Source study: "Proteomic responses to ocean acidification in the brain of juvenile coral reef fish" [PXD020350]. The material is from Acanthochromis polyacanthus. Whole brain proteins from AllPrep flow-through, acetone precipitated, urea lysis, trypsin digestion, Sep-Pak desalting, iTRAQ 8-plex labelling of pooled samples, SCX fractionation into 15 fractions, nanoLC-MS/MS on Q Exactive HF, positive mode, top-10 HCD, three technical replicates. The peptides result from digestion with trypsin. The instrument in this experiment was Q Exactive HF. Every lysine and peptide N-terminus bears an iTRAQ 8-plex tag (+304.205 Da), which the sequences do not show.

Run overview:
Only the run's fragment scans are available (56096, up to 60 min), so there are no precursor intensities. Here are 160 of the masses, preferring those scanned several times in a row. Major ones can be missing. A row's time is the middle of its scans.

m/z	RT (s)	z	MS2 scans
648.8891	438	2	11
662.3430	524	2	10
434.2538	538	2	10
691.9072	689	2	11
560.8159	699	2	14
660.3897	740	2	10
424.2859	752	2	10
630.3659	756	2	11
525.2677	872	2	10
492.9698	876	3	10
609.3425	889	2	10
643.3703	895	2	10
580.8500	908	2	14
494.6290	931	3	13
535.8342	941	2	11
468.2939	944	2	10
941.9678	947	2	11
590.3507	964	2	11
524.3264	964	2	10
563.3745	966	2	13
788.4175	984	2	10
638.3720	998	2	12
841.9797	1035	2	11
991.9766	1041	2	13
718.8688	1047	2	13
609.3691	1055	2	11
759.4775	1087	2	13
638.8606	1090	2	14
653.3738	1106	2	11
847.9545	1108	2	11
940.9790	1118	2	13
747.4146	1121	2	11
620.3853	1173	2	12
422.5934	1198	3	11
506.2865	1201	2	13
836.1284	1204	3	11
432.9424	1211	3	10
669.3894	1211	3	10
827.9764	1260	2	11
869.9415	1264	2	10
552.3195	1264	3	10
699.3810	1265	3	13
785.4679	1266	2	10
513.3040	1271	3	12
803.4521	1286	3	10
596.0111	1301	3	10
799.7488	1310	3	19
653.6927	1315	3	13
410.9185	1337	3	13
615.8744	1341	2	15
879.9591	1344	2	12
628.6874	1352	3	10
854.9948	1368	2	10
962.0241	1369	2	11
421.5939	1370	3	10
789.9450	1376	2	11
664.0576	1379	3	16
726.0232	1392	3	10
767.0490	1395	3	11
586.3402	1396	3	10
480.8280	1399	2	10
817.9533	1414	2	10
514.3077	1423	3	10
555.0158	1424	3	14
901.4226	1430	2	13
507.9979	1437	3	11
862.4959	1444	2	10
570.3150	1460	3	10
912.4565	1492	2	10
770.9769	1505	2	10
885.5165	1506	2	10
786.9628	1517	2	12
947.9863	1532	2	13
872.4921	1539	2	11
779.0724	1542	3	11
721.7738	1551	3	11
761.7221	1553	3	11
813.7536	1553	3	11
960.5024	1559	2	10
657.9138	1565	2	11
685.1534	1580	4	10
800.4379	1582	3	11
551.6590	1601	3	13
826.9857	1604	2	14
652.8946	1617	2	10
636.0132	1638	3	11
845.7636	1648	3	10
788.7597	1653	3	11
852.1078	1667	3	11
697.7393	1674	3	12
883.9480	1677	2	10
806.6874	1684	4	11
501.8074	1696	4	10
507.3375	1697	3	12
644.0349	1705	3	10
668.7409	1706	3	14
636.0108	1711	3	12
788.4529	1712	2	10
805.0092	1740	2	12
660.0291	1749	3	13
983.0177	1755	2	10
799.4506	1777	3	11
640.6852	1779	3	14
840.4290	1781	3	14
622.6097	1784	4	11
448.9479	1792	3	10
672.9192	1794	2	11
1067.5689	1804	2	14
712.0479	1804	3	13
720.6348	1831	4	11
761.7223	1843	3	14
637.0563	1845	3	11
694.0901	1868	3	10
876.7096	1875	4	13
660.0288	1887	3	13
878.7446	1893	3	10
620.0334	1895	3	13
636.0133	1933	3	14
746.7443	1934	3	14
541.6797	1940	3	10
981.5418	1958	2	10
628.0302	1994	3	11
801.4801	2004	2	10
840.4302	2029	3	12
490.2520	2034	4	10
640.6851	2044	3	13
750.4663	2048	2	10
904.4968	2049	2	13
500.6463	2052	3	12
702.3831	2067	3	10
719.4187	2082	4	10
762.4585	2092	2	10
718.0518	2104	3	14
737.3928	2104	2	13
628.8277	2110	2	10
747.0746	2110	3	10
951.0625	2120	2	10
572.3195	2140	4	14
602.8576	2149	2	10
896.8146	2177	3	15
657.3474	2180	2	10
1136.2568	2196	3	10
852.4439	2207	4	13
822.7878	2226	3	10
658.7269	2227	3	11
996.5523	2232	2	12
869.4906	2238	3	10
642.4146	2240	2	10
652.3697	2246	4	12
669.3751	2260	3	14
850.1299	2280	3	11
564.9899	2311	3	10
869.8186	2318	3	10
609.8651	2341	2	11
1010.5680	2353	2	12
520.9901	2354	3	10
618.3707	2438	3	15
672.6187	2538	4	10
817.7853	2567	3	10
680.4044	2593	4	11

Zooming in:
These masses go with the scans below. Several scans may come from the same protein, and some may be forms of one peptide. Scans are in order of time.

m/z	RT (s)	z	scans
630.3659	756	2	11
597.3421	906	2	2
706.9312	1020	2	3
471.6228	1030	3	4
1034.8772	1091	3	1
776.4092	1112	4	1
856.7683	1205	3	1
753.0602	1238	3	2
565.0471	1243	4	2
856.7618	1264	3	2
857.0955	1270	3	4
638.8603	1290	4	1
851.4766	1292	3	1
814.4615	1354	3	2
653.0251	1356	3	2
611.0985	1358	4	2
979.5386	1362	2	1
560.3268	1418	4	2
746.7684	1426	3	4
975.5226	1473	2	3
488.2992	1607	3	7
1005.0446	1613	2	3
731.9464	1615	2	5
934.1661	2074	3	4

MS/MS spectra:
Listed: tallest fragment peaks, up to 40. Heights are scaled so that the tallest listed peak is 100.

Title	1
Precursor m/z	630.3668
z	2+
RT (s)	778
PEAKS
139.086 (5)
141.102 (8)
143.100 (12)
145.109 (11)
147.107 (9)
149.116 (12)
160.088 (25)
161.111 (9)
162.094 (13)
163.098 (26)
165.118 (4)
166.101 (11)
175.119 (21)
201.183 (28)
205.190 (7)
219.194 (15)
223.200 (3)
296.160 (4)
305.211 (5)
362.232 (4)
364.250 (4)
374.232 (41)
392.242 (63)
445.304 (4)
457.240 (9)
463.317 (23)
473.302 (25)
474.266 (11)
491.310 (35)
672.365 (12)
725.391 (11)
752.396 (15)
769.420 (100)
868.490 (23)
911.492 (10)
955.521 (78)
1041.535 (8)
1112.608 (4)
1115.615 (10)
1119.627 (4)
Ion assignments: {"769.420": "y7", "392.242": "b1", "491.310": "b2", "473.302": "b2-H2O", "868.490": "y8", "463.317": "a2", "175.119": "y1", "752.396": "y7-NH3", "672.365": "y6", "474.266": "y4", "457.240": "y4-NH3", "305.211": "cleaved tag", "364.250": "a1", "296.160": "int. PPT"}
Candidates:
1) SVPPTPTTR (confident, 99%)
From: Dihydropyrimidinase like 4 (A0A3Q1FNV8)

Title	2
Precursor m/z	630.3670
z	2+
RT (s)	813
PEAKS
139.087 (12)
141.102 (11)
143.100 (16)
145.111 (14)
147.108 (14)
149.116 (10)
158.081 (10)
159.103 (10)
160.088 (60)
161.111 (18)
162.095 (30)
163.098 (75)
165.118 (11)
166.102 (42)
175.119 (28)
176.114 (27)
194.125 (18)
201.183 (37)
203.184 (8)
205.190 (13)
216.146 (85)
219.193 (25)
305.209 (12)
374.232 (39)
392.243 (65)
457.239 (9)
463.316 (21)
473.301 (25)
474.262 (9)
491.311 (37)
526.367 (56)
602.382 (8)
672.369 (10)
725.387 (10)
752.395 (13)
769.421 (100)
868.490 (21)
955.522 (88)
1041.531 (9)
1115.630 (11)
The same precursor as scan 1. The peaks in common include that scan's b1, b2, y1, y4, y6, y7 and y8.
Ion assignments: {"769.421": "y7", "392.243": "b1", "491.311": "b2", "175.119": "y1", "473.301": "b2-H2O", "463.316": "a2", "868.490": "y8", "752.395": "y7-NH3", "672.369": "y6", "474.262": "y4", "457.239": "y4-NH3"}
Candidates:
1) SVPPTPTTR (confident, 99%)
From: Dihydropyrimidinase like 4 (A0A3Q1FNV8)

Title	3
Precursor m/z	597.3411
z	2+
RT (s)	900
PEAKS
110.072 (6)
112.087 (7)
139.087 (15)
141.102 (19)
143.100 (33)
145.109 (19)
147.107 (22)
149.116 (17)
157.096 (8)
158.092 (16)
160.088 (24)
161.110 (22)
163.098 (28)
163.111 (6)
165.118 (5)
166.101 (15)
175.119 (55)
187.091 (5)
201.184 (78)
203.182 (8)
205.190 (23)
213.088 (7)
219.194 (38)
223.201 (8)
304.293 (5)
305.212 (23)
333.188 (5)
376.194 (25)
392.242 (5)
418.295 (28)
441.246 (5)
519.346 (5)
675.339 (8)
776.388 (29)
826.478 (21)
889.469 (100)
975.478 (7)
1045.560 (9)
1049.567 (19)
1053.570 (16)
Ion assignments: {"175.119": "y1", "776.388": "y8", "418.295": "b1", "376.194": "y4", "305.212": "cleaved tag", "158.092": "y1-NH3", "675.339": "y7", "112.087": "immonium R-NH3", "519.346": "b2"}
Candidates:
1) LTVAEGSGR (likely, 65%)
From: Dihydropyrimidinase like 4 (A0A3Q1FNV8), if the peptide is right

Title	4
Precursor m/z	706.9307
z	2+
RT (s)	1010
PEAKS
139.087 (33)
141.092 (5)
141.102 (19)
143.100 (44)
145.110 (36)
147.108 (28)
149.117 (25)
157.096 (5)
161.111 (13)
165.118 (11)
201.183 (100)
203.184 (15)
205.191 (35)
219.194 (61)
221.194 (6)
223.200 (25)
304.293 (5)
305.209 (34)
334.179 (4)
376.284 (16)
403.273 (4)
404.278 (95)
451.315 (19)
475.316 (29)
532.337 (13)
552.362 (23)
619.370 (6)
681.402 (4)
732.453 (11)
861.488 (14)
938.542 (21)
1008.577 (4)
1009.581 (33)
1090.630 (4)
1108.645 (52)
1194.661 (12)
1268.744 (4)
Ion assignments: {"404.278": "b1", "305.209": "cleaved tag", "1009.581": "y7", "475.316": "b2", "552.362": "y2", "938.542": "y6", "451.315": "y1", "376.284": "a1", "861.488": "b6", "532.337": "b3", "732.453": "b5", "619.370": "b4", "681.402": "y3"}
Candidates:
1) VAGSLETK (confident, 99%)
From: Non-selective voltage-gated ion channel VDAC1 (A0A3Q1FGM4)

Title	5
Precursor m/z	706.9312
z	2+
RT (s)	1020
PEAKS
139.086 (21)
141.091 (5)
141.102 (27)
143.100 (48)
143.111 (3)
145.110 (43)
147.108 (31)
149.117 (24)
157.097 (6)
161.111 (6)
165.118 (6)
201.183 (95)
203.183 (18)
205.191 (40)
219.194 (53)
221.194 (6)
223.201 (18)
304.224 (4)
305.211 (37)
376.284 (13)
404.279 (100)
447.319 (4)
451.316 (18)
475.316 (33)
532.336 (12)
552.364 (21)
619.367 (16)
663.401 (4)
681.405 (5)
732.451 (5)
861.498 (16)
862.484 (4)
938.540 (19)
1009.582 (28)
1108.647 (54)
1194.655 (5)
Same precursor as scan 4 and at about the same time. The peaks in common include scan 4's b4, b5, b6, y1, y2, y3, y6 and y7.
Ion assignments: {"404.279": "b1", "305.211": "cleaved tag", "475.316": "b2", "1009.582": "y7", "552.364": "y2", "938.540": "y6", "451.316": "y1", "619.367": "b4", "861.498": "b6", "376.284": "a1", "532.336": "b3", "681.405": "y3", "732.451": "b5", "447.319": "a2", "663.401": "y3-H2O"}
Candidates:
1) VAGSLETK (confident, 99%)
From: Non-selective voltage-gated ion channel VDAC1 (A0A3Q1FGM4)

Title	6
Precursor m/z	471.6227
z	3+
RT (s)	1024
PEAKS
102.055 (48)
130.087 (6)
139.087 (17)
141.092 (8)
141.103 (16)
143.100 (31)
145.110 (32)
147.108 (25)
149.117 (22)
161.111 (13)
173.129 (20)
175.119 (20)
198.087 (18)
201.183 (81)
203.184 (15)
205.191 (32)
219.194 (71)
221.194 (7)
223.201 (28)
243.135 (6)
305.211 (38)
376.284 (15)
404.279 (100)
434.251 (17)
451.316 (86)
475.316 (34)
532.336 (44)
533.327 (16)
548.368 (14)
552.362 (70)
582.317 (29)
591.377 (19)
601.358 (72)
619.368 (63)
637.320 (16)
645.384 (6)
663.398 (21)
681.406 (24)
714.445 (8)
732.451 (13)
The same neutral mass as scan 4, in a different charge state and at about the same time. Shared peaks include scan 4's b1, b2, b3, b4, b5, y1, y2 and y3.
Ion assignments: {"404.279": "b1", "451.316": "y1", "601.358": "b4-H2O", "552.362": "y2", "619.368": "b4", "102.055": "immonium E", "532.336": "b3", "305.211": "cleaved tag", "475.316": "b2", "681.406": "y3", "663.398": "y3-H2O", "591.377": "a4", "376.284": "a1", "732.451": "b5", "714.445": "b5-H2O", "243.135": "int. LE"}
Candidates:
1) VAGSLETK (confident, 99%)
From: Non-selective voltage-gated ion channel VDAC1 (A0A3Q1FGM4)

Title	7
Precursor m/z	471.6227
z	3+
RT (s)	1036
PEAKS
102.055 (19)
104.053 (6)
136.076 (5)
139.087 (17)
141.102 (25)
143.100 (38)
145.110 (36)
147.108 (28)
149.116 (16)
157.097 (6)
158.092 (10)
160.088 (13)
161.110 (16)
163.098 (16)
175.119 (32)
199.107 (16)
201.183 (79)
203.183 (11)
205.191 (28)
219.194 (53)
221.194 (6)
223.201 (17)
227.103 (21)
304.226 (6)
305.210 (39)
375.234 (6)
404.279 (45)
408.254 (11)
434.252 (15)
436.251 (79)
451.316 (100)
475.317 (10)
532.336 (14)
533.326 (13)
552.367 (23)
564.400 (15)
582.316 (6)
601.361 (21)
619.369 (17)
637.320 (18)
The same precursor as scan 6 and at about the same time. Recurring here: scan 6's b1, b2, b3, b4, y1 and y2.
Ion assignments: {"451.316": "y1", "404.279": "b1", "305.210": "cleaved tag", "552.367": "y2", "601.361": "b4-H2O", "102.055": "immonium E", "619.369": "b4", "532.336": "b3", "475.317": "b2"}
Candidates:
1) VAGSLETK (confident, 99%)
From: Non-selective voltage-gated ion channel VDAC1 (A0A3Q1FGM4)

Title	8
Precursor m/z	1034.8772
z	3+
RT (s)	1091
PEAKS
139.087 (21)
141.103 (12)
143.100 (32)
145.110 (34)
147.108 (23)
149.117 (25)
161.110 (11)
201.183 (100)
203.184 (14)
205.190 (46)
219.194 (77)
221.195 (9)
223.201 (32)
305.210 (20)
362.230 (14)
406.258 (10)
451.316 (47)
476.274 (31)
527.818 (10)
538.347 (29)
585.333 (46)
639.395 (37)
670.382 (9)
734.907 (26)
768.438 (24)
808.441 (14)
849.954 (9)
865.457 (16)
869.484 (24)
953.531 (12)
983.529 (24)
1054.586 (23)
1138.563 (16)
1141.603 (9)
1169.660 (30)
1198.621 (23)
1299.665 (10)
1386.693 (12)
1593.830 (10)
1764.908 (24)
Ion assignments: {"451.316": "y1", "585.333": "b5^2", "639.395": "y3", "1169.660": "b5", "538.347": "y2", "734.907": "b8^2", "768.438": "y4", "869.484": "y5", "983.529": "y6", "1198.621": "y9", "305.210": "cleaved tag", "808.441": "b9^2", "1386.693": "y11", "1299.665": "y10", "527.818": "b4^2", "406.258": "b1", "670.382": "b7^2", "1141.603": "y8", "849.954": "b10-H2O^2"}
Candidates:
1) TKSEN[+0.9840]GLEFTSTGSANTETSK (confident, 99%)
From: Non-selective voltage-gated ion channel VDAC1 (A0A3Q1FGM4)

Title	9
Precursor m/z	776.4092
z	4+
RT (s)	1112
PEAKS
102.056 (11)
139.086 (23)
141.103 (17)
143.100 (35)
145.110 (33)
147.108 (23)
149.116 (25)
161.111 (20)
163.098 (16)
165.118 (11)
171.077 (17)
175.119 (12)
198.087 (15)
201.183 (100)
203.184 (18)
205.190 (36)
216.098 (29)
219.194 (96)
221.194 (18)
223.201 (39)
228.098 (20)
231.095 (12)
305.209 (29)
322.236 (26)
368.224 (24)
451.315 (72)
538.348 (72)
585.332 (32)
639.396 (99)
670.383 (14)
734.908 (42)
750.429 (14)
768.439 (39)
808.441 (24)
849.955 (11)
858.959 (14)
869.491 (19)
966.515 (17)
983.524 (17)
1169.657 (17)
The same neutral mass as scan 8, in a different charge state and at about the same time. Shared peaks include that scan's b8^2, b9^2, y1, y2, y3, y4, y5 and y6.
Ion assignments: {"639.396": "y3", "451.315": "y1", "538.348": "y2", "734.908": "b8^2", "768.439": "y4", "585.332": "b5^2", "305.209": "cleaved tag", "216.098": "int. NT", "808.441": "b9^2", "869.491": "y5", "983.524": "y6", "1169.657": "b5", "966.515": "y6-NH3", "198.087": "int. NT-H2O", "858.959": "b10^2", "750.429": "y4-H2O", "670.383": "b7^2", "231.095": "int. TE", "102.056": "immonium E", "849.955": "b10-H2O^2"}
Candidates:
1) TKSEN[+0.9840]GLEFTSTGSANTETSK (probable, 95%)
From: Non-selective voltage-gated ion channel VDAC1 (A0A3Q1FGM4)

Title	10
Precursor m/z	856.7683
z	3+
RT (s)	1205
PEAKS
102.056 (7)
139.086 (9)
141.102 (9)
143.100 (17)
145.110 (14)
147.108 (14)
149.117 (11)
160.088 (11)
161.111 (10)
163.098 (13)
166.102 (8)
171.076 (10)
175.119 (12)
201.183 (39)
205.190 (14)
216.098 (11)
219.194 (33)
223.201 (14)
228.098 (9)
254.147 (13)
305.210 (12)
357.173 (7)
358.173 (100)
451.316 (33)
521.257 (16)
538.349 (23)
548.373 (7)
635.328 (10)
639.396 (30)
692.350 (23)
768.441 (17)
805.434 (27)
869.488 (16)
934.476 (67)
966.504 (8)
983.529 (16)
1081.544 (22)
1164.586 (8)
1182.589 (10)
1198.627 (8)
Compared with scan 9, the neutral mass is about 534.32 Da lighter. Shared peaks include that scan's y1, y2, y3, y4, y5 and y6. Shifted by that mass: scan 9's b5 to 635.328 (b3 here).
Ion assignments: {"934.476": "b6", "451.316": "y1", "639.396": "y3", "805.434": "b5", "538.349": "y2", "692.350": "b4", "1081.544": "b7", "768.441": "y4", "869.488": "y5", "983.529": "y6", "305.210": "cleaved tag", "216.098": "int. NT", "1182.589": "b8", "635.328": "b3", "1164.586": "b8-H2O", "1198.627": "y9", "966.504": "y6-NH3", "102.056": "immonium E"}
Candidates:
1) SENGLEFTSTGSANTETSK (confident, 99%)
From: Non-selective voltage-gated ion channel VDAC1 (A0A3Q1FGM4)

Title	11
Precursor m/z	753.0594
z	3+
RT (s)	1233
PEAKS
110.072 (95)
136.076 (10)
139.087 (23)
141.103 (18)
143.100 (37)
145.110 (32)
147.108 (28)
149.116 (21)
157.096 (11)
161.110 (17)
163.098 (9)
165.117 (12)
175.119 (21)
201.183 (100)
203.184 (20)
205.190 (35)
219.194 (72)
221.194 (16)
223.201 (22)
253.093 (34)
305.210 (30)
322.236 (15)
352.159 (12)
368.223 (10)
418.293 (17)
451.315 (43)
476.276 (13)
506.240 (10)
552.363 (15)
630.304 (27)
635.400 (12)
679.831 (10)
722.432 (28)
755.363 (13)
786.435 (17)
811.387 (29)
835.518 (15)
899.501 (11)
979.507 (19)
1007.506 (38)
Ion assignments: {"110.072": "immonium H", "451.315": "y1", "1007.506": "b7", "305.210": "cleaved tag", "811.387": "b5", "722.432": "y4-CH4SO", "630.304": "b9^2", "979.507": "a7", "786.435": "y4", "552.363": "y2", "835.518": "y5-CH4SO", "476.276": "b2", "352.159": "int. VHD", "635.400": "y3-CH4SO", "899.501": "y5", "679.831": "b10^2", "136.076": "immonium Y"}
Candidates:
1) GNYDGPVHDVISM[+15.9949]TK (confident, 99%)
From: Dihydropyrimidinase like 4 (A0A3Q1FNV8)

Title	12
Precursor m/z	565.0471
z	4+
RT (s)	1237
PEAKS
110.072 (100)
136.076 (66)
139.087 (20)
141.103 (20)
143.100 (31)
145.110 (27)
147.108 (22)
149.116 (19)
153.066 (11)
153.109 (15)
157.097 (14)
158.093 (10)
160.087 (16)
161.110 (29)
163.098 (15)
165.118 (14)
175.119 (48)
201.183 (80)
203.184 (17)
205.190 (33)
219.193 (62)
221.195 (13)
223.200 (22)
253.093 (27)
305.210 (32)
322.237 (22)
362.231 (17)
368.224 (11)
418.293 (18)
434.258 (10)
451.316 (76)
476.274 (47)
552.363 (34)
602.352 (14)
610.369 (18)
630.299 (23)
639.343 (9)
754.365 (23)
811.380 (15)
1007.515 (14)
The same neutral mass as scan 11, at another charge and at about the same time. The peaks in common include that scan's b2, b5, b7, b9^2, y1 and y2.
Ion assignments: {"110.072": "immonium H", "451.316": "y1", "136.076": "immonium Y", "476.274": "b2", "552.363": "y2", "305.210": "cleaved tag", "754.365": "b4", "630.299": "b9^2", "362.231": "b1", "811.380": "b5", "1007.515": "b7", "639.343": "b3"}
Candidates:
1) GNYDGPVHDVISM[+15.9949]TK (confident, 99%)
From: Dihydropyrimidinase like 4 (A0A3Q1FNV8)

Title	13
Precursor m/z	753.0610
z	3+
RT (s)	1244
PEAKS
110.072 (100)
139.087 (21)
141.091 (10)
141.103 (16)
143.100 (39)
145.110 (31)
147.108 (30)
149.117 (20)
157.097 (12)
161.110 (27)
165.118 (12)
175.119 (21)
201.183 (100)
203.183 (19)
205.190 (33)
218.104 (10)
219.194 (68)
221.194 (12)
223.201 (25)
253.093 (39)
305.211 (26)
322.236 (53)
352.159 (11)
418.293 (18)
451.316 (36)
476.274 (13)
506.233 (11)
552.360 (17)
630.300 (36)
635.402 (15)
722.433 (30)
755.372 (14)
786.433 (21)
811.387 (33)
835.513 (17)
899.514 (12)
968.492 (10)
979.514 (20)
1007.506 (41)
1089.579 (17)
Same neutral mass as scan 12, at another charge and at about the same time. Shared peaks include scan 12's b2, b5, b7, b9^2, y1 and y2.
Ion assignments: {"110.072": "immonium H", "1007.506": "b7", "630.300": "b9^2", "451.316": "y1", "811.387": "b5", "722.433": "y4-CH4SO", "305.211": "cleaved tag", "786.433": "y4", "979.514": "a7", "552.360": "y2", "835.513": "y5-CH4SO", "635.402": "y3-CH4SO", "476.274": "b2", "899.514": "y5", "352.159": "int. VHD"}
Candidates:
1) GNYDGPVHDVISM[+15.9949]TK (confident, 99%)
From: Dihydropyrimidinase like 4 (A0A3Q1FNV8)

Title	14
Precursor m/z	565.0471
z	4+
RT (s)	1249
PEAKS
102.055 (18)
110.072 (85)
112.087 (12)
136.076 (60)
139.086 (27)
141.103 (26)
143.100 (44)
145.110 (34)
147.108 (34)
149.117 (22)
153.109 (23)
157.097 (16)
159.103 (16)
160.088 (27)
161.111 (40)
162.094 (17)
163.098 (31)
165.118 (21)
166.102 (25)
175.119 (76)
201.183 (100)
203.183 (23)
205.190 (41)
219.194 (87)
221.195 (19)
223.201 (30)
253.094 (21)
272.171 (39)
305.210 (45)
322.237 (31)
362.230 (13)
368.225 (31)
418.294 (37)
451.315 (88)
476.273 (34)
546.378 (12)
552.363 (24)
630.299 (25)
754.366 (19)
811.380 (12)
Same precursor as scan 12 and at about the same time. Shared peaks include that scan's b1, b2, b4, b5, b9^2, y1 and y2.
Ion assignments: {"451.315": "y1", "110.072": "immonium H", "136.076": "immonium Y", "305.210": "cleaved tag", "476.273": "b2", "630.299": "b9^2", "552.363": "y2", "754.366": "b4", "362.230": "b1", "811.380": "b5"}
Candidates:
1) GNYDGPVHDVISM[+15.9949]TK (confident, 99%)
From: Dihydropyrimidinase like 4 (A0A3Q1FNV8)

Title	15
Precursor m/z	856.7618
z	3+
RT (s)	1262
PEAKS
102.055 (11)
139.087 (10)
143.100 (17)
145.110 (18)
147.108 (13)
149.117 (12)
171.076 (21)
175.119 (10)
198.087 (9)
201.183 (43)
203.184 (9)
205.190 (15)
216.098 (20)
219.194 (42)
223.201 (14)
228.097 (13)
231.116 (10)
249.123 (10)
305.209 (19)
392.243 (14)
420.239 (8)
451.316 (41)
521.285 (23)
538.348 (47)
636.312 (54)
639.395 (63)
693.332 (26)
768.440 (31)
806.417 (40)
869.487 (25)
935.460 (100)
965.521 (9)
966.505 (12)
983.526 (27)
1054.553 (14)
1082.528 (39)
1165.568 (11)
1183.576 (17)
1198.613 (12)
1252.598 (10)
The same precursor as scan 10. The peaks in common include scan 10's y1, y2, y3, y4, y5, y6 and y9.
Ion assignments: {"639.395": "y3", "538.348": "y2", "451.316": "y1", "768.440": "y4", "983.526": "y6", "869.487": "y5", "521.285": "b2", "216.098": "int. GSA", "305.209": "cleaved tag", "392.243": "b1", "966.505": "y6-NH3", "1198.613": "y9", "102.055": "immonium E", "1165.568": "b8-NH3", "1252.598": "b9-NH3", "965.521": "y6-H2O", "198.087": "int. GSA-H2O"}
Candidates:
1) SENGLEFTSTGSANTETSK (probable, 90%)
From: Non-selective voltage-gated ion channel VDAC1 (A0A3Q1FGM4)

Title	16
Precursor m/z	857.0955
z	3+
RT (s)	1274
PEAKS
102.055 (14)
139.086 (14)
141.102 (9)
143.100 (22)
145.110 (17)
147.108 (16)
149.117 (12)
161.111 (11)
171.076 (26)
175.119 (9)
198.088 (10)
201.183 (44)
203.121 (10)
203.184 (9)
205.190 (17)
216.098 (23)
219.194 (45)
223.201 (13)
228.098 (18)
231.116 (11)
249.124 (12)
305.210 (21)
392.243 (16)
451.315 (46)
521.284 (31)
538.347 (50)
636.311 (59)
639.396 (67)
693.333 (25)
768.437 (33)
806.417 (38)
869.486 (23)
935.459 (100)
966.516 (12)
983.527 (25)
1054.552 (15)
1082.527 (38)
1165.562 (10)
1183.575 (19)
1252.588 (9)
Compared with scan 10, the neutral mass is about 0.98 Da heavier. The peaks in common include that scan's y1, y2, y3, y4, y5 and y6. Moved by the same mass: scan 10's b3 to 636.311, b4 to 693.333, b5 to 806.417, b6 to 935.459, b7 to 1082.527.
Ion assignments: {"935.459": "b6", "639.396": "y3", "636.311": "b3", "538.347": "y2", "451.315": "y1", "1082.527": "b7", "806.417": "b5", "768.437": "y4", "521.284": "b2", "983.527": "y6", "693.333": "b4", "869.486": "y5", "216.098": "int. NT", "305.210": "cleaved tag", "1183.575": "b8", "392.243": "b1", "102.055": "immonium E", "249.124": "int. FT", "1165.562": "b8-H2O", "198.088": "int. NT-H2O", "1252.588": "b9-H2O"}
Candidates:
1) SEN[+0.9840]GLEFTSTGSANTETSK (confident, 99%)
From: Non-selective voltage-gated ion channel VDAC1 (A0A3Q1FGM4)

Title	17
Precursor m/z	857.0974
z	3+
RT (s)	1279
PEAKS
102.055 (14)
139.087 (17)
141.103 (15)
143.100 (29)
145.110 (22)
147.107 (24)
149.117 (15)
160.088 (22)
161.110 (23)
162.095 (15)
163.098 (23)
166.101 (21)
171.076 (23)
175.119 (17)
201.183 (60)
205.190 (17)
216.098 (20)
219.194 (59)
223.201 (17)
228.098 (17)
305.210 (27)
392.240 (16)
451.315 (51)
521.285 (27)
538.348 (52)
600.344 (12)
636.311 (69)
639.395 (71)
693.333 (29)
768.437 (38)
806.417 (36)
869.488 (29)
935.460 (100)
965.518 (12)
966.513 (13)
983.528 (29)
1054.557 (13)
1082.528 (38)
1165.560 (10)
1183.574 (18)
The same precursor as scan 16 and at about the same time. Shared peaks include that scan's b7, b8, y1, y2, y3, y4, y5 and y6.
Ion assignments: {"935.460": "b6", "639.395": "y3", "636.311": "b3", "538.348": "y2", "451.315": "y1", "768.437": "y4", "1082.528": "b7", "806.417": "b5", "983.528": "y6", "693.333": "b4", "869.488": "y5", "521.285": "b2", "305.210": "cleaved tag", "216.098": "int. NT", "1183.574": "b8", "392.240": "b1", "102.055": "immonium E", "1054.557": "y7", "965.518": "y6-H2O", "1165.560": "b8-H2O"}
Candidates:
1) SEN[+0.9840]GLEFTSTGSANTETSK (confident, 99%)
From: Non-selective voltage-gated ion channel VDAC1 (A0A3Q1FGM4)

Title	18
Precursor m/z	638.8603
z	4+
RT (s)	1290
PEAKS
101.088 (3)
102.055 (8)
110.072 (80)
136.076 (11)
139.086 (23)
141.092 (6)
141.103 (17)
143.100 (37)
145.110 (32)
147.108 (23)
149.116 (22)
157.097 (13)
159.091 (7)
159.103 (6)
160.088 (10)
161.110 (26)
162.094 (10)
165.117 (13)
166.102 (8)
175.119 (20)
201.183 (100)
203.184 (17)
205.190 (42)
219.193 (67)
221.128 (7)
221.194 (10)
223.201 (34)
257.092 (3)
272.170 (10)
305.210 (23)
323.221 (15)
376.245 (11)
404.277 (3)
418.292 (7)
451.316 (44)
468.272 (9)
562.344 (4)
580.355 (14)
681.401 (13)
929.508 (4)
Ion assignments: {"110.072": "immonium H", "451.316": "y1", "305.210": "cleaved tag", "580.355": "y2", "681.401": "y3", "136.076": "immonium Y", "468.272": "b1", "102.055": "immonium E", "159.091": "immonium W", "929.508": "y5", "562.344": "y2-H2O"}
Candidates:
1) YKWTEHGLTFTEK (probable, 90%)
From: Non-selective voltage-gated ion channel VDAC1 (A0A3Q1FGM4)

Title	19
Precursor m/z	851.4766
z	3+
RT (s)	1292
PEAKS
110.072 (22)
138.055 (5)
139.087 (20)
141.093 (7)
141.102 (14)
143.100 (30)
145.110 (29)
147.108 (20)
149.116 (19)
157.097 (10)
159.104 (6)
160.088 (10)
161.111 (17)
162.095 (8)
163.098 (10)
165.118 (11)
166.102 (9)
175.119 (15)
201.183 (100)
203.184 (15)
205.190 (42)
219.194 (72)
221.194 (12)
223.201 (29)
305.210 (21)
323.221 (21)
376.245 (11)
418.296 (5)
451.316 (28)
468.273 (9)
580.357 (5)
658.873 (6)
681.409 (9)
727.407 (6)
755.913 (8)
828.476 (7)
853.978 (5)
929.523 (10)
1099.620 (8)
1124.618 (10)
Same neutral mass as scan 18, in a different charge state and at about the same time. Shared peaks include scan 18's b1, y1, y2, y3 and y5.
Ion assignments: {"451.316": "y1", "110.072": "immonium H", "305.210": "cleaved tag", "929.523": "y5", "468.273": "b1", "681.409": "y3", "755.913": "b7^2", "1099.620": "y7", "828.476": "y4", "658.873": "b5^2", "727.407": "b6^2", "580.357": "y2", "853.978": "b9-H2O^2"}
Candidates:
1) YKWTEHGLTFTEK (confident, 99%)
From: Non-selective voltage-gated ion channel VDAC1 (A0A3Q1FGM4)

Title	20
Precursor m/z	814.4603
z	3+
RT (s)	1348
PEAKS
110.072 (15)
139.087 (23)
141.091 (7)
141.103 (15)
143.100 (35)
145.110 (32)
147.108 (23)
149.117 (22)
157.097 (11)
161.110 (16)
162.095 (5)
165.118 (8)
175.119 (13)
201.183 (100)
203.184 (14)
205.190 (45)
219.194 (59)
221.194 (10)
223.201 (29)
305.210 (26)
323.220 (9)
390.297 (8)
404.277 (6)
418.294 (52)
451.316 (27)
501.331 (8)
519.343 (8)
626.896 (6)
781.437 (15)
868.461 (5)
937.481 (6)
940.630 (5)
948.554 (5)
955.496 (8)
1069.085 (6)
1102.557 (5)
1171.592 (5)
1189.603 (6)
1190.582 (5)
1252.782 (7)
Ion assignments: {"418.294": "b1", "451.316": "y1", "305.210": "cleaved tag", "781.437": "b4", "955.496": "b6", "519.343": "b2", "501.331": "b2-H2O", "390.297": "a1", "1252.782": "y6", "626.896": "y6^2", "1189.603": "b8", "937.481": "b6-H2O", "1171.592": "b8-H2O", "868.461": "b5", "1102.557": "b7", "940.630": "y3"}
Candidates:
1) LTFDSSFSPNTGKK (confident, 99%)
From: Non-selective voltage-gated ion channel VDAC1 (A0A3Q1FGM4)

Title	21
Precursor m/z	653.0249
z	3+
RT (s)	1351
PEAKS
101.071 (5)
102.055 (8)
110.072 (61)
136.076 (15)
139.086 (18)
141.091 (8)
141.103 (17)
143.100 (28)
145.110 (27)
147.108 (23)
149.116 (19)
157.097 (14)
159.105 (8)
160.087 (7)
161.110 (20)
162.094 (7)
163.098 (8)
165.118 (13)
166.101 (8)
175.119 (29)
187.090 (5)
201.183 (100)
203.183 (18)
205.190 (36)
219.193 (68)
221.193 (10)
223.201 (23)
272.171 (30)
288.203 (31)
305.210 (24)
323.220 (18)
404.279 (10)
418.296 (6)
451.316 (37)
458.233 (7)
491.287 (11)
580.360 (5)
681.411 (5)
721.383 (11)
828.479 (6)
Compared with scan 19, the neutral mass is about 595.36 Da lighter. Recurring here: scan 19's y1, y2, y3 and y4. Moved by the same mass, divided by the ion's charge: that scan's b7^2 to 458.233 (b5^2 here).
Ion assignments: {"110.072": "immonium H", "451.316": "y1", "305.210": "cleaved tag", "721.383": "b3", "491.287": "b1", "102.055": "immonium E", "458.233": "b5^2", "828.479": "y4", "580.360": "y2", "681.411": "y3"}
Candidates:
1) WTEHGLTFTEK (confident, 99%)
From: Non-selective voltage-gated ion channel VDAC1 (A0A3Q1FGM4)

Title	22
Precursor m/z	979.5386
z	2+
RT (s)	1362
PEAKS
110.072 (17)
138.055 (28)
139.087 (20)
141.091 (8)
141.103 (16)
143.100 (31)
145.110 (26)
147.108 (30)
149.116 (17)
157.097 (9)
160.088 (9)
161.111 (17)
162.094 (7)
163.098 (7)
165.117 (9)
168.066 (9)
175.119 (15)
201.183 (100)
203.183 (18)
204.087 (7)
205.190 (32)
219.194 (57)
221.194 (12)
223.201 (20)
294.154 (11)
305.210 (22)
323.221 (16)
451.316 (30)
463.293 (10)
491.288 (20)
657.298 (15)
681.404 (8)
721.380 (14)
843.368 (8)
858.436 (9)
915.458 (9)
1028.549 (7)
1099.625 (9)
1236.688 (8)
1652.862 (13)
Ion assignments: {"451.316": "y1", "305.210": "cleaved tag", "491.288": "b1", "110.072": "immonium H", "721.380": "b3", "463.293": "a1", "1099.625": "y7", "858.436": "b4", "915.458": "b5", "681.404": "y3", "1236.688": "y8", "1028.549": "b6"}
Candidates:
1) WTEHGLTFTEK at M+1 (confident, 99%)
From: Non-selective voltage-gated ion channel VDAC1 (A0A3Q1FGM4)

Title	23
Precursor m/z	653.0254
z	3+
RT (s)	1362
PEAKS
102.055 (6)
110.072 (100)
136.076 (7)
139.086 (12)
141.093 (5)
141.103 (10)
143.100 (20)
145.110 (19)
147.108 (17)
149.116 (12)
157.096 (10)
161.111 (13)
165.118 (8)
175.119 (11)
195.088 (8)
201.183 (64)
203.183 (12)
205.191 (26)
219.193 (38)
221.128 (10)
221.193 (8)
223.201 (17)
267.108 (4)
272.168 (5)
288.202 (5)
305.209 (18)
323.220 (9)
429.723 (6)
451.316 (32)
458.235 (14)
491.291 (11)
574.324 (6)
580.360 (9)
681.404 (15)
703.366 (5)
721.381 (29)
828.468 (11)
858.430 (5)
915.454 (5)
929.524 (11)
Same precursor as scan 21 and at about the same time. Recurring here: scan 21's b1, b3, b5^2, y1, y2, y3 and y4.
Ion assignments: {"110.072": "immonium H", "451.316": "y1", "721.381": "b3", "305.209": "cleaved tag", "681.404": "y3", "458.235": "b5^2", "491.291": "b1", "828.468": "y4", "929.524": "y5", "580.360": "y2", "195.088": "int. HG", "574.324": "b2-H2O", "429.723": "b4^2", "102.055": "immonium E", "703.366": "b3-H2O", "915.454": "b5", "858.430": "b4", "267.108": "int. EH"}
Candidates:
1) WTEHGLTFTEK (confident, 99%)
From: Non-selective voltage-gated ion channel VDAC1 (A0A3Q1FGM4)

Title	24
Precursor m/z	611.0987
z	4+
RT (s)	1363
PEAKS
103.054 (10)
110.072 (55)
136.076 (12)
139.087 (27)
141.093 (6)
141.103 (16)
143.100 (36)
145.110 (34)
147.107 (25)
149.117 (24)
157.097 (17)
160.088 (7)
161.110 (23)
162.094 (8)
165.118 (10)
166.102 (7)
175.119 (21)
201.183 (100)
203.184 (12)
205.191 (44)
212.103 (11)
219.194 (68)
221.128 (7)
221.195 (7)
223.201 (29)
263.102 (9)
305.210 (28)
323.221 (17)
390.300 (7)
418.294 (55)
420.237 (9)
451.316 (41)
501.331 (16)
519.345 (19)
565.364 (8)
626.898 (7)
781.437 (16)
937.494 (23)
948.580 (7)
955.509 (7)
Same neutral mass as scan 20, at another charge and at about the same time. The peaks in common include scan 20's b1, b2, b4, b6, y1 and y6^2.
Ion assignments: {"418.294": "b1", "451.316": "y1", "305.210": "cleaved tag", "937.494": "b6-H2O", "519.345": "b2", "501.331": "b2-H2O", "781.437": "b4", "955.509": "b6", "390.300": "a1", "626.898": "y6^2"}
Candidates:
1) LTFDSSFSPNTGKK (probable, 90%)
From: Non-selective voltage-gated ion channel VDAC1 (A0A3Q1FGM4)

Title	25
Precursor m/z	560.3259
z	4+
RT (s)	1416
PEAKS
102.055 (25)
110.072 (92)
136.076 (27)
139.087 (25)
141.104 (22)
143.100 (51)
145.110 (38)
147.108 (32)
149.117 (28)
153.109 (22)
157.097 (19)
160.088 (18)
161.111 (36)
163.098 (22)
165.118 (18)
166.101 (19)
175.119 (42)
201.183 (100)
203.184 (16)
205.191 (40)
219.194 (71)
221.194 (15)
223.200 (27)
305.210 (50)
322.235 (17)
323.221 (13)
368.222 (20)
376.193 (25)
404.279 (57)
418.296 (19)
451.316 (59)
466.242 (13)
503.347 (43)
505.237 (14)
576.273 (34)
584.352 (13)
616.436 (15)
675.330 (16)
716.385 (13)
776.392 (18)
Ion assignments: {"404.279": "b1", "305.210": "cleaved tag", "503.347": "b2", "175.119": "y1", "576.273": "y6", "102.055": "immonium E", "376.193": "y4", "776.392": "y8", "160.088": "y3^2", "675.330": "y7", "616.436": "b3", "505.237": "y5"}
Candidates:
1) VVLEDGKLTVAEGSGR (confident, 99%)
From: Dihydropyrimidinase like 4 (A0A3Q1FNV8)

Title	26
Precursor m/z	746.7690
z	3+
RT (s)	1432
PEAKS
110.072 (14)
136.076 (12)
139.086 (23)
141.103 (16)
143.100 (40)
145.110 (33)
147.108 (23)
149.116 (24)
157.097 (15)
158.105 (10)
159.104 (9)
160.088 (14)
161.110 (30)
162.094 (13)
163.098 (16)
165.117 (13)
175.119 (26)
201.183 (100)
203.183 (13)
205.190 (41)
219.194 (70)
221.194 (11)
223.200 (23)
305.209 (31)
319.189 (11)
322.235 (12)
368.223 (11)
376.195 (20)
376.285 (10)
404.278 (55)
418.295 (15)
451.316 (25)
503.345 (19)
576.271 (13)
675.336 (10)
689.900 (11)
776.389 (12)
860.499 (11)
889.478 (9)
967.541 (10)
The same neutral mass as scan 25, in a different charge state and at about the same time. Recurring here: that scan's b1, b2, y1, y3^2, y4, y6, y7 and y8.
Ion assignments: {"404.278": "b1", "305.209": "cleaved tag", "175.119": "y1", "376.195": "y4", "503.345": "b2", "160.088": "y3^2", "576.271": "y6", "776.389": "y8", "689.900": "y11^2", "860.499": "b5", "376.285": "a1", "675.336": "y7", "889.478": "y9"}
Candidates:
1) VVLEDGKLTVAEGSGR (confident, 99%)
From: Dihydropyrimidinase like 4 (A0A3Q1FNV8)

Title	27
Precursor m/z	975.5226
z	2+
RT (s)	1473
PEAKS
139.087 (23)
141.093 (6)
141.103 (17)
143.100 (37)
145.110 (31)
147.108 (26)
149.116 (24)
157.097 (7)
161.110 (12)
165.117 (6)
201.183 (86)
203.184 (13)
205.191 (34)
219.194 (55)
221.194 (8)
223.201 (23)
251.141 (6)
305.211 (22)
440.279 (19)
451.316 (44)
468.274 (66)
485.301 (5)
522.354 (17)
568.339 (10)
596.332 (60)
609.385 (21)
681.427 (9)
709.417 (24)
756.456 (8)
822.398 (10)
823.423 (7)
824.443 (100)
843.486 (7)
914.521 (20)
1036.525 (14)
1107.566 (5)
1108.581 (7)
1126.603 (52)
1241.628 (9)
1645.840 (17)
Ion assignments: {"824.443": "b4", "468.274": "b1", "596.332": "b2", "1126.603": "y8", "451.316": "y1", "709.417": "b3", "305.211": "cleaved tag", "609.385": "y3", "914.521": "y6", "440.279": "a1", "522.354": "y2", "1036.525": "b6", "568.339": "a2", "1241.628": "y9", "681.427": "a3", "756.456": "y4", "843.486": "y5", "1108.581": "y8-H2O", "1107.566": "b7"}
Candidates:
1) YQIDPDASFSAK (confident, 99%)
From: Non-selective voltage-gated ion channel VDAC1 (A0A3Q1FGM4)

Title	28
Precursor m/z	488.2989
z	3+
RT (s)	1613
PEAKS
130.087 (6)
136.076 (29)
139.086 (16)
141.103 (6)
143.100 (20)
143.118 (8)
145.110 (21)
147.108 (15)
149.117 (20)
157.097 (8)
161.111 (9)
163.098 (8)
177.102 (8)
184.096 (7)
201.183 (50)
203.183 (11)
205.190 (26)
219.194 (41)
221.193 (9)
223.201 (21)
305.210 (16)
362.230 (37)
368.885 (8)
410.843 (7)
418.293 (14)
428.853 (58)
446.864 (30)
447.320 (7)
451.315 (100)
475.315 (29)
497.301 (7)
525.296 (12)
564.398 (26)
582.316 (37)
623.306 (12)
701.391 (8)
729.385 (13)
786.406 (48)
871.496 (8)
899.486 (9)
Ion assignments: {"451.315": "y1", "786.406": "b5", "362.230": "b1", "582.316": "b3", "136.076": "immonium Y", "564.398": "y2", "305.210": "cleaved tag", "729.385": "b4", "525.296": "b2", "899.486": "b6", "701.391": "a4", "871.496": "a6", "497.301": "a2"}
Candidates:
1) GYGFGLIK (confident, 99%)
From: Non-selective voltage-gated ion channel VDAC1 (A0A3Q1FGM4)

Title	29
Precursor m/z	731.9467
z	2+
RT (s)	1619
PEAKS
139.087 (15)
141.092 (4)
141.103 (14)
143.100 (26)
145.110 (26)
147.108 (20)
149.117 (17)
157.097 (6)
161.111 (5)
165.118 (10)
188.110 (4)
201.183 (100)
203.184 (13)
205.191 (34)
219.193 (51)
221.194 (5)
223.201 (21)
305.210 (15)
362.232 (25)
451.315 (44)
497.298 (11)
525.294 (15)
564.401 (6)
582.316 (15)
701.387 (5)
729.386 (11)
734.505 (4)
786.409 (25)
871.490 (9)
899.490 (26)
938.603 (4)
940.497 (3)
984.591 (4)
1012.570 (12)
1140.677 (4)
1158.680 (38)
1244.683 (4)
The same neutral mass as scan 28, at another charge and at about the same time. Recurring here: that scan's b1, b2, b3, b4, b5, b6, y1 and y2.
Ion assignments: {"451.315": "y1", "899.490": "b6", "362.232": "b1", "786.409": "b5", "525.294": "b2", "305.210": "cleaved tag", "582.316": "b3", "1012.570": "b7", "497.298": "a2", "729.386": "b4", "871.490": "a6", "564.401": "y2", "701.387": "a4", "734.505": "y4", "938.603": "y6"}
Candidates:
1) GYGFGLIK (confident, 99%)
From: Non-selective voltage-gated ion channel VDAC1 (A0A3Q1FGM4)

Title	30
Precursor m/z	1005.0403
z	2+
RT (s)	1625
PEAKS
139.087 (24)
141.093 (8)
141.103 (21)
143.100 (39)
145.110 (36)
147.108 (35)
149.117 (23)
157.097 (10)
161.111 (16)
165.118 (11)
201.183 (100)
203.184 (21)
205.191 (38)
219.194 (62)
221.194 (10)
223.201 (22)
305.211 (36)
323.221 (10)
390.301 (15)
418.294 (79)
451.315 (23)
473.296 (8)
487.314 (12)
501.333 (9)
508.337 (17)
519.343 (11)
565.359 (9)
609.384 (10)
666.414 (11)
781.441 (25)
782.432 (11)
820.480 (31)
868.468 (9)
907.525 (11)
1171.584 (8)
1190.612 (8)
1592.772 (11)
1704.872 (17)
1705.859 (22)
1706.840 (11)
Against scan 20, the neutral mass is about 432.29 Da lighter. Shared peaks include scan 20's b1, b2, b4, b5 and y1. Shifted by that mass: scan 20's y3 to 508.337 (y2 here), y6 to 820.480 (y5 here).
Ion assignments: {"418.294": "b1", "305.211": "cleaved tag", "820.480": "y5", "781.441": "b4", "451.315": "y1", "508.337": "y2", "390.301": "a1", "519.343": "b2", "666.414": "b3", "609.384": "y3", "501.333": "b2-H2O", "868.468": "b5", "1171.584": "b8-H2O"}
Candidates:
1) LTFDSSFSPNTGK (confident, 99%)
From: Non-selective voltage-gated ion channel VDAC1 (A0A3Q1FGM4)

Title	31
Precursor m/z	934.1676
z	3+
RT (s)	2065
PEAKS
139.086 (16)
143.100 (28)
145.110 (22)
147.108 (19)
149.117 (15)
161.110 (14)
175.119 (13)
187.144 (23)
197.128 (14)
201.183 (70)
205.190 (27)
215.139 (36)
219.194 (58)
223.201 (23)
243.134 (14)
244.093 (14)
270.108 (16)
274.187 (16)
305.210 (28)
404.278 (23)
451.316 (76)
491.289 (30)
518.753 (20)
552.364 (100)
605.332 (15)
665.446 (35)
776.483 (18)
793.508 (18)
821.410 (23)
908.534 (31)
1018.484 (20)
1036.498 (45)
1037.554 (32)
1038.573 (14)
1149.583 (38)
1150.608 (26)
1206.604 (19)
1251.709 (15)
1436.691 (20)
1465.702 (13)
Ion assignments: {"552.364": "y2", "451.316": "y1", "1036.498": "b6", "1149.583": "b7", "215.139": "int. TL", "665.446": "y3", "908.534": "y5", "491.289": "b1", "305.210": "cleaved tag", "821.410": "b4", "187.144": "int. TL-CO", "1436.691": "b10", "1018.484": "b6-H2O", "1206.604": "b8", "793.508": "y4", "776.483": "y4-NH3", "605.332": "b2", "1251.709": "y8", "197.128": "int. TL-H2O", "243.134": "int. EI", "244.093": "int. DQ"}
Candidates:
1) WNTDNTLGTEITLEDQLTK (confident, 99%)
From: Non-selective voltage-gated ion channel VDAC1 (A0A3Q1FGM4)

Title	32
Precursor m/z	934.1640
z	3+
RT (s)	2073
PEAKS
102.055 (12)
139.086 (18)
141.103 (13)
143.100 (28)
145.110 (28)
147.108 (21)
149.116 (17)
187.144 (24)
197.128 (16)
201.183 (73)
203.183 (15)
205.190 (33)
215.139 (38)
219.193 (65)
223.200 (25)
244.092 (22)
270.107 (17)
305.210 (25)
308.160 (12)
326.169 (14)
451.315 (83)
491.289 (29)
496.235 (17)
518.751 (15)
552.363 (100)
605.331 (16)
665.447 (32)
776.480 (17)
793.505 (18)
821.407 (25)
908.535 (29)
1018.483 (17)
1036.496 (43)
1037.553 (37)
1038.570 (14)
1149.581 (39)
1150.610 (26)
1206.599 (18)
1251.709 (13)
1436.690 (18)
The same precursor as scan 31 and at about the same time. Shared peaks include scan 31's b8, b10, y1, y2, y3, y4, y5 and y8.
Ion assignments: {"552.363": "y2", "451.315": "y1", "1036.496": "b6", "1149.581": "b7", "215.139": "int. TL", "665.447": "y3", "908.535": "y5", "491.289": "b1", "821.407": "b4", "305.210": "cleaved tag", "187.144": "int. TL-CO", "244.092": "int. DQ", "793.505": "y4", "1436.690": "b10", "1206.599": "b8", "776.480": "y4-NH3", "1018.483": "b6-H2O", "605.331": "b2", "197.128": "int. TL-H2O", "1251.709": "y8", "102.055": "immonium E"}
Candidates:
1) WNTDNTLGTEITLEDQLTK (confident, 99%)
From: Non-selective voltage-gated ion channel VDAC1 (A0A3Q1FGM4)

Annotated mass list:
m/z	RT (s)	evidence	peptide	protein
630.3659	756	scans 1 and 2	SVPPTPTTR	Dihydropyrimidinase like 4 (A0A3Q1FNV8)
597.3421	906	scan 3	LTVAEGSGR (uncertain)	Dihydropyrimidinase like 4 (A0A3Q1FNV8), if the peptide is right
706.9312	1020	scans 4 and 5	VAGSLETK	Non-selective voltage-gated ion channel VDAC1 (A0A3Q1FGM4)
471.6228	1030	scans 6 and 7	VAGSLETK	Non-selective voltage-gated ion channel VDAC1 (A0A3Q1FGM4)
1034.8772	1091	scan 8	TKSEN[+0.9840]GLEFTSTGSANTETSK	Non-selective voltage-gated ion channel VDAC1 (A0A3Q1FGM4)
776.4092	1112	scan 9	TKSEN[+0.9840]GLEFTSTGSANTETSK	Non-selective voltage-gated ion channel VDAC1 (A0A3Q1FGM4)
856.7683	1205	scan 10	SENGLEFTSTGSANTETSK	Non-selective voltage-gated ion channel VDAC1 (A0A3Q1FGM4)
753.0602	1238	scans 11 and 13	GNYDGPVHDVISM[+15.9949]TK	Dihydropyrimidinase like 4 (A0A3Q1FNV8)
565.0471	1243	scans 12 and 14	GNYDGPVHDVISM[+15.9949]TK	Dihydropyrimidinase like 4 (A0A3Q1FNV8)
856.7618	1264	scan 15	SENGLEFTSTGSANTETSK	Non-selective voltage-gated ion channel VDAC1 (A0A3Q1FGM4)
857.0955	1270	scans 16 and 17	SEN[+0.9840]GLEFTSTGSANTETSK	Non-selective voltage-gated ion channel VDAC1 (A0A3Q1FGM4)
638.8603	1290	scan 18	YKWTEHGLTFTEK	Non-selective voltage-gated ion channel VDAC1 (A0A3Q1FGM4)
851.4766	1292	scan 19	YKWTEHGLTFTEK	Non-selective voltage-gated ion channel VDAC1 (A0A3Q1FGM4)
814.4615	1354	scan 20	LTFDSSFSPNTGKK	Non-selective voltage-gated ion channel VDAC1 (A0A3Q1FGM4)
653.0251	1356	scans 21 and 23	WTEHGLTFTEK	Non-selective voltage-gated ion channel VDAC1 (A0A3Q1FGM4)
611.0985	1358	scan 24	LTFDSSFSPNTGKK	Non-selective voltage-gated ion channel VDAC1 (A0A3Q1FGM4)
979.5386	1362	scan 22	WTEHGLTFTEK at M+1	Non-selective voltage-gated ion channel VDAC1 (A0A3Q1FGM4)
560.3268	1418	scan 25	VVLEDGKLTVAEGSGR	Dihydropyrimidinase like 4 (A0A3Q1FNV8)
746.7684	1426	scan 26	VVLEDGKLTVAEGSGR	Dihydropyrimidinase like 4 (A0A3Q1FNV8)
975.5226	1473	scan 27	YQIDPDASFSAK	Non-selective voltage-gated ion channel VDAC1 (A0A3Q1FGM4)
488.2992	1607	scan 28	GYGFGLIK	Non-selective voltage-gated ion channel VDAC1 (A0A3Q1FGM4)
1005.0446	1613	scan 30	LTFDSSFSPNTGK	Non-selective voltage-gated ion channel VDAC1 (A0A3Q1FGM4)
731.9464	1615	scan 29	GYGFGLIK	Non-selective voltage-gated ion channel VDAC1 (A0A3Q1FGM4)
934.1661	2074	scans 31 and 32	WNTDNTLGTEITLEDQLTK	Non-selective voltage-gated ion channel VDAC1 (A0A3Q1FGM4)

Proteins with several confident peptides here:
- Scans 1, 2, 11, 12, 13, 14, 25 and 26: 3 peptides of Dihydropyrimidinase like 4 (A0A3Q1FNV8). These scans cover residues 452-467 and 497-520 of its 572 residues. Scan 3 may belong here too.
- Scans 4, 5, 6, 7, 8, 9, 10, 15, 16, 17, 18, 19, 20, 21, 22, 23, 24, 27, 28, 29, 30, 31 and 32: 10 peptides of Non-selective voltage-gated ion channel VDAC1 (A0A3Q1FGM4). These scans cover residues 21-28, 33-93, 97-110 and 225-236 of its 283 residues.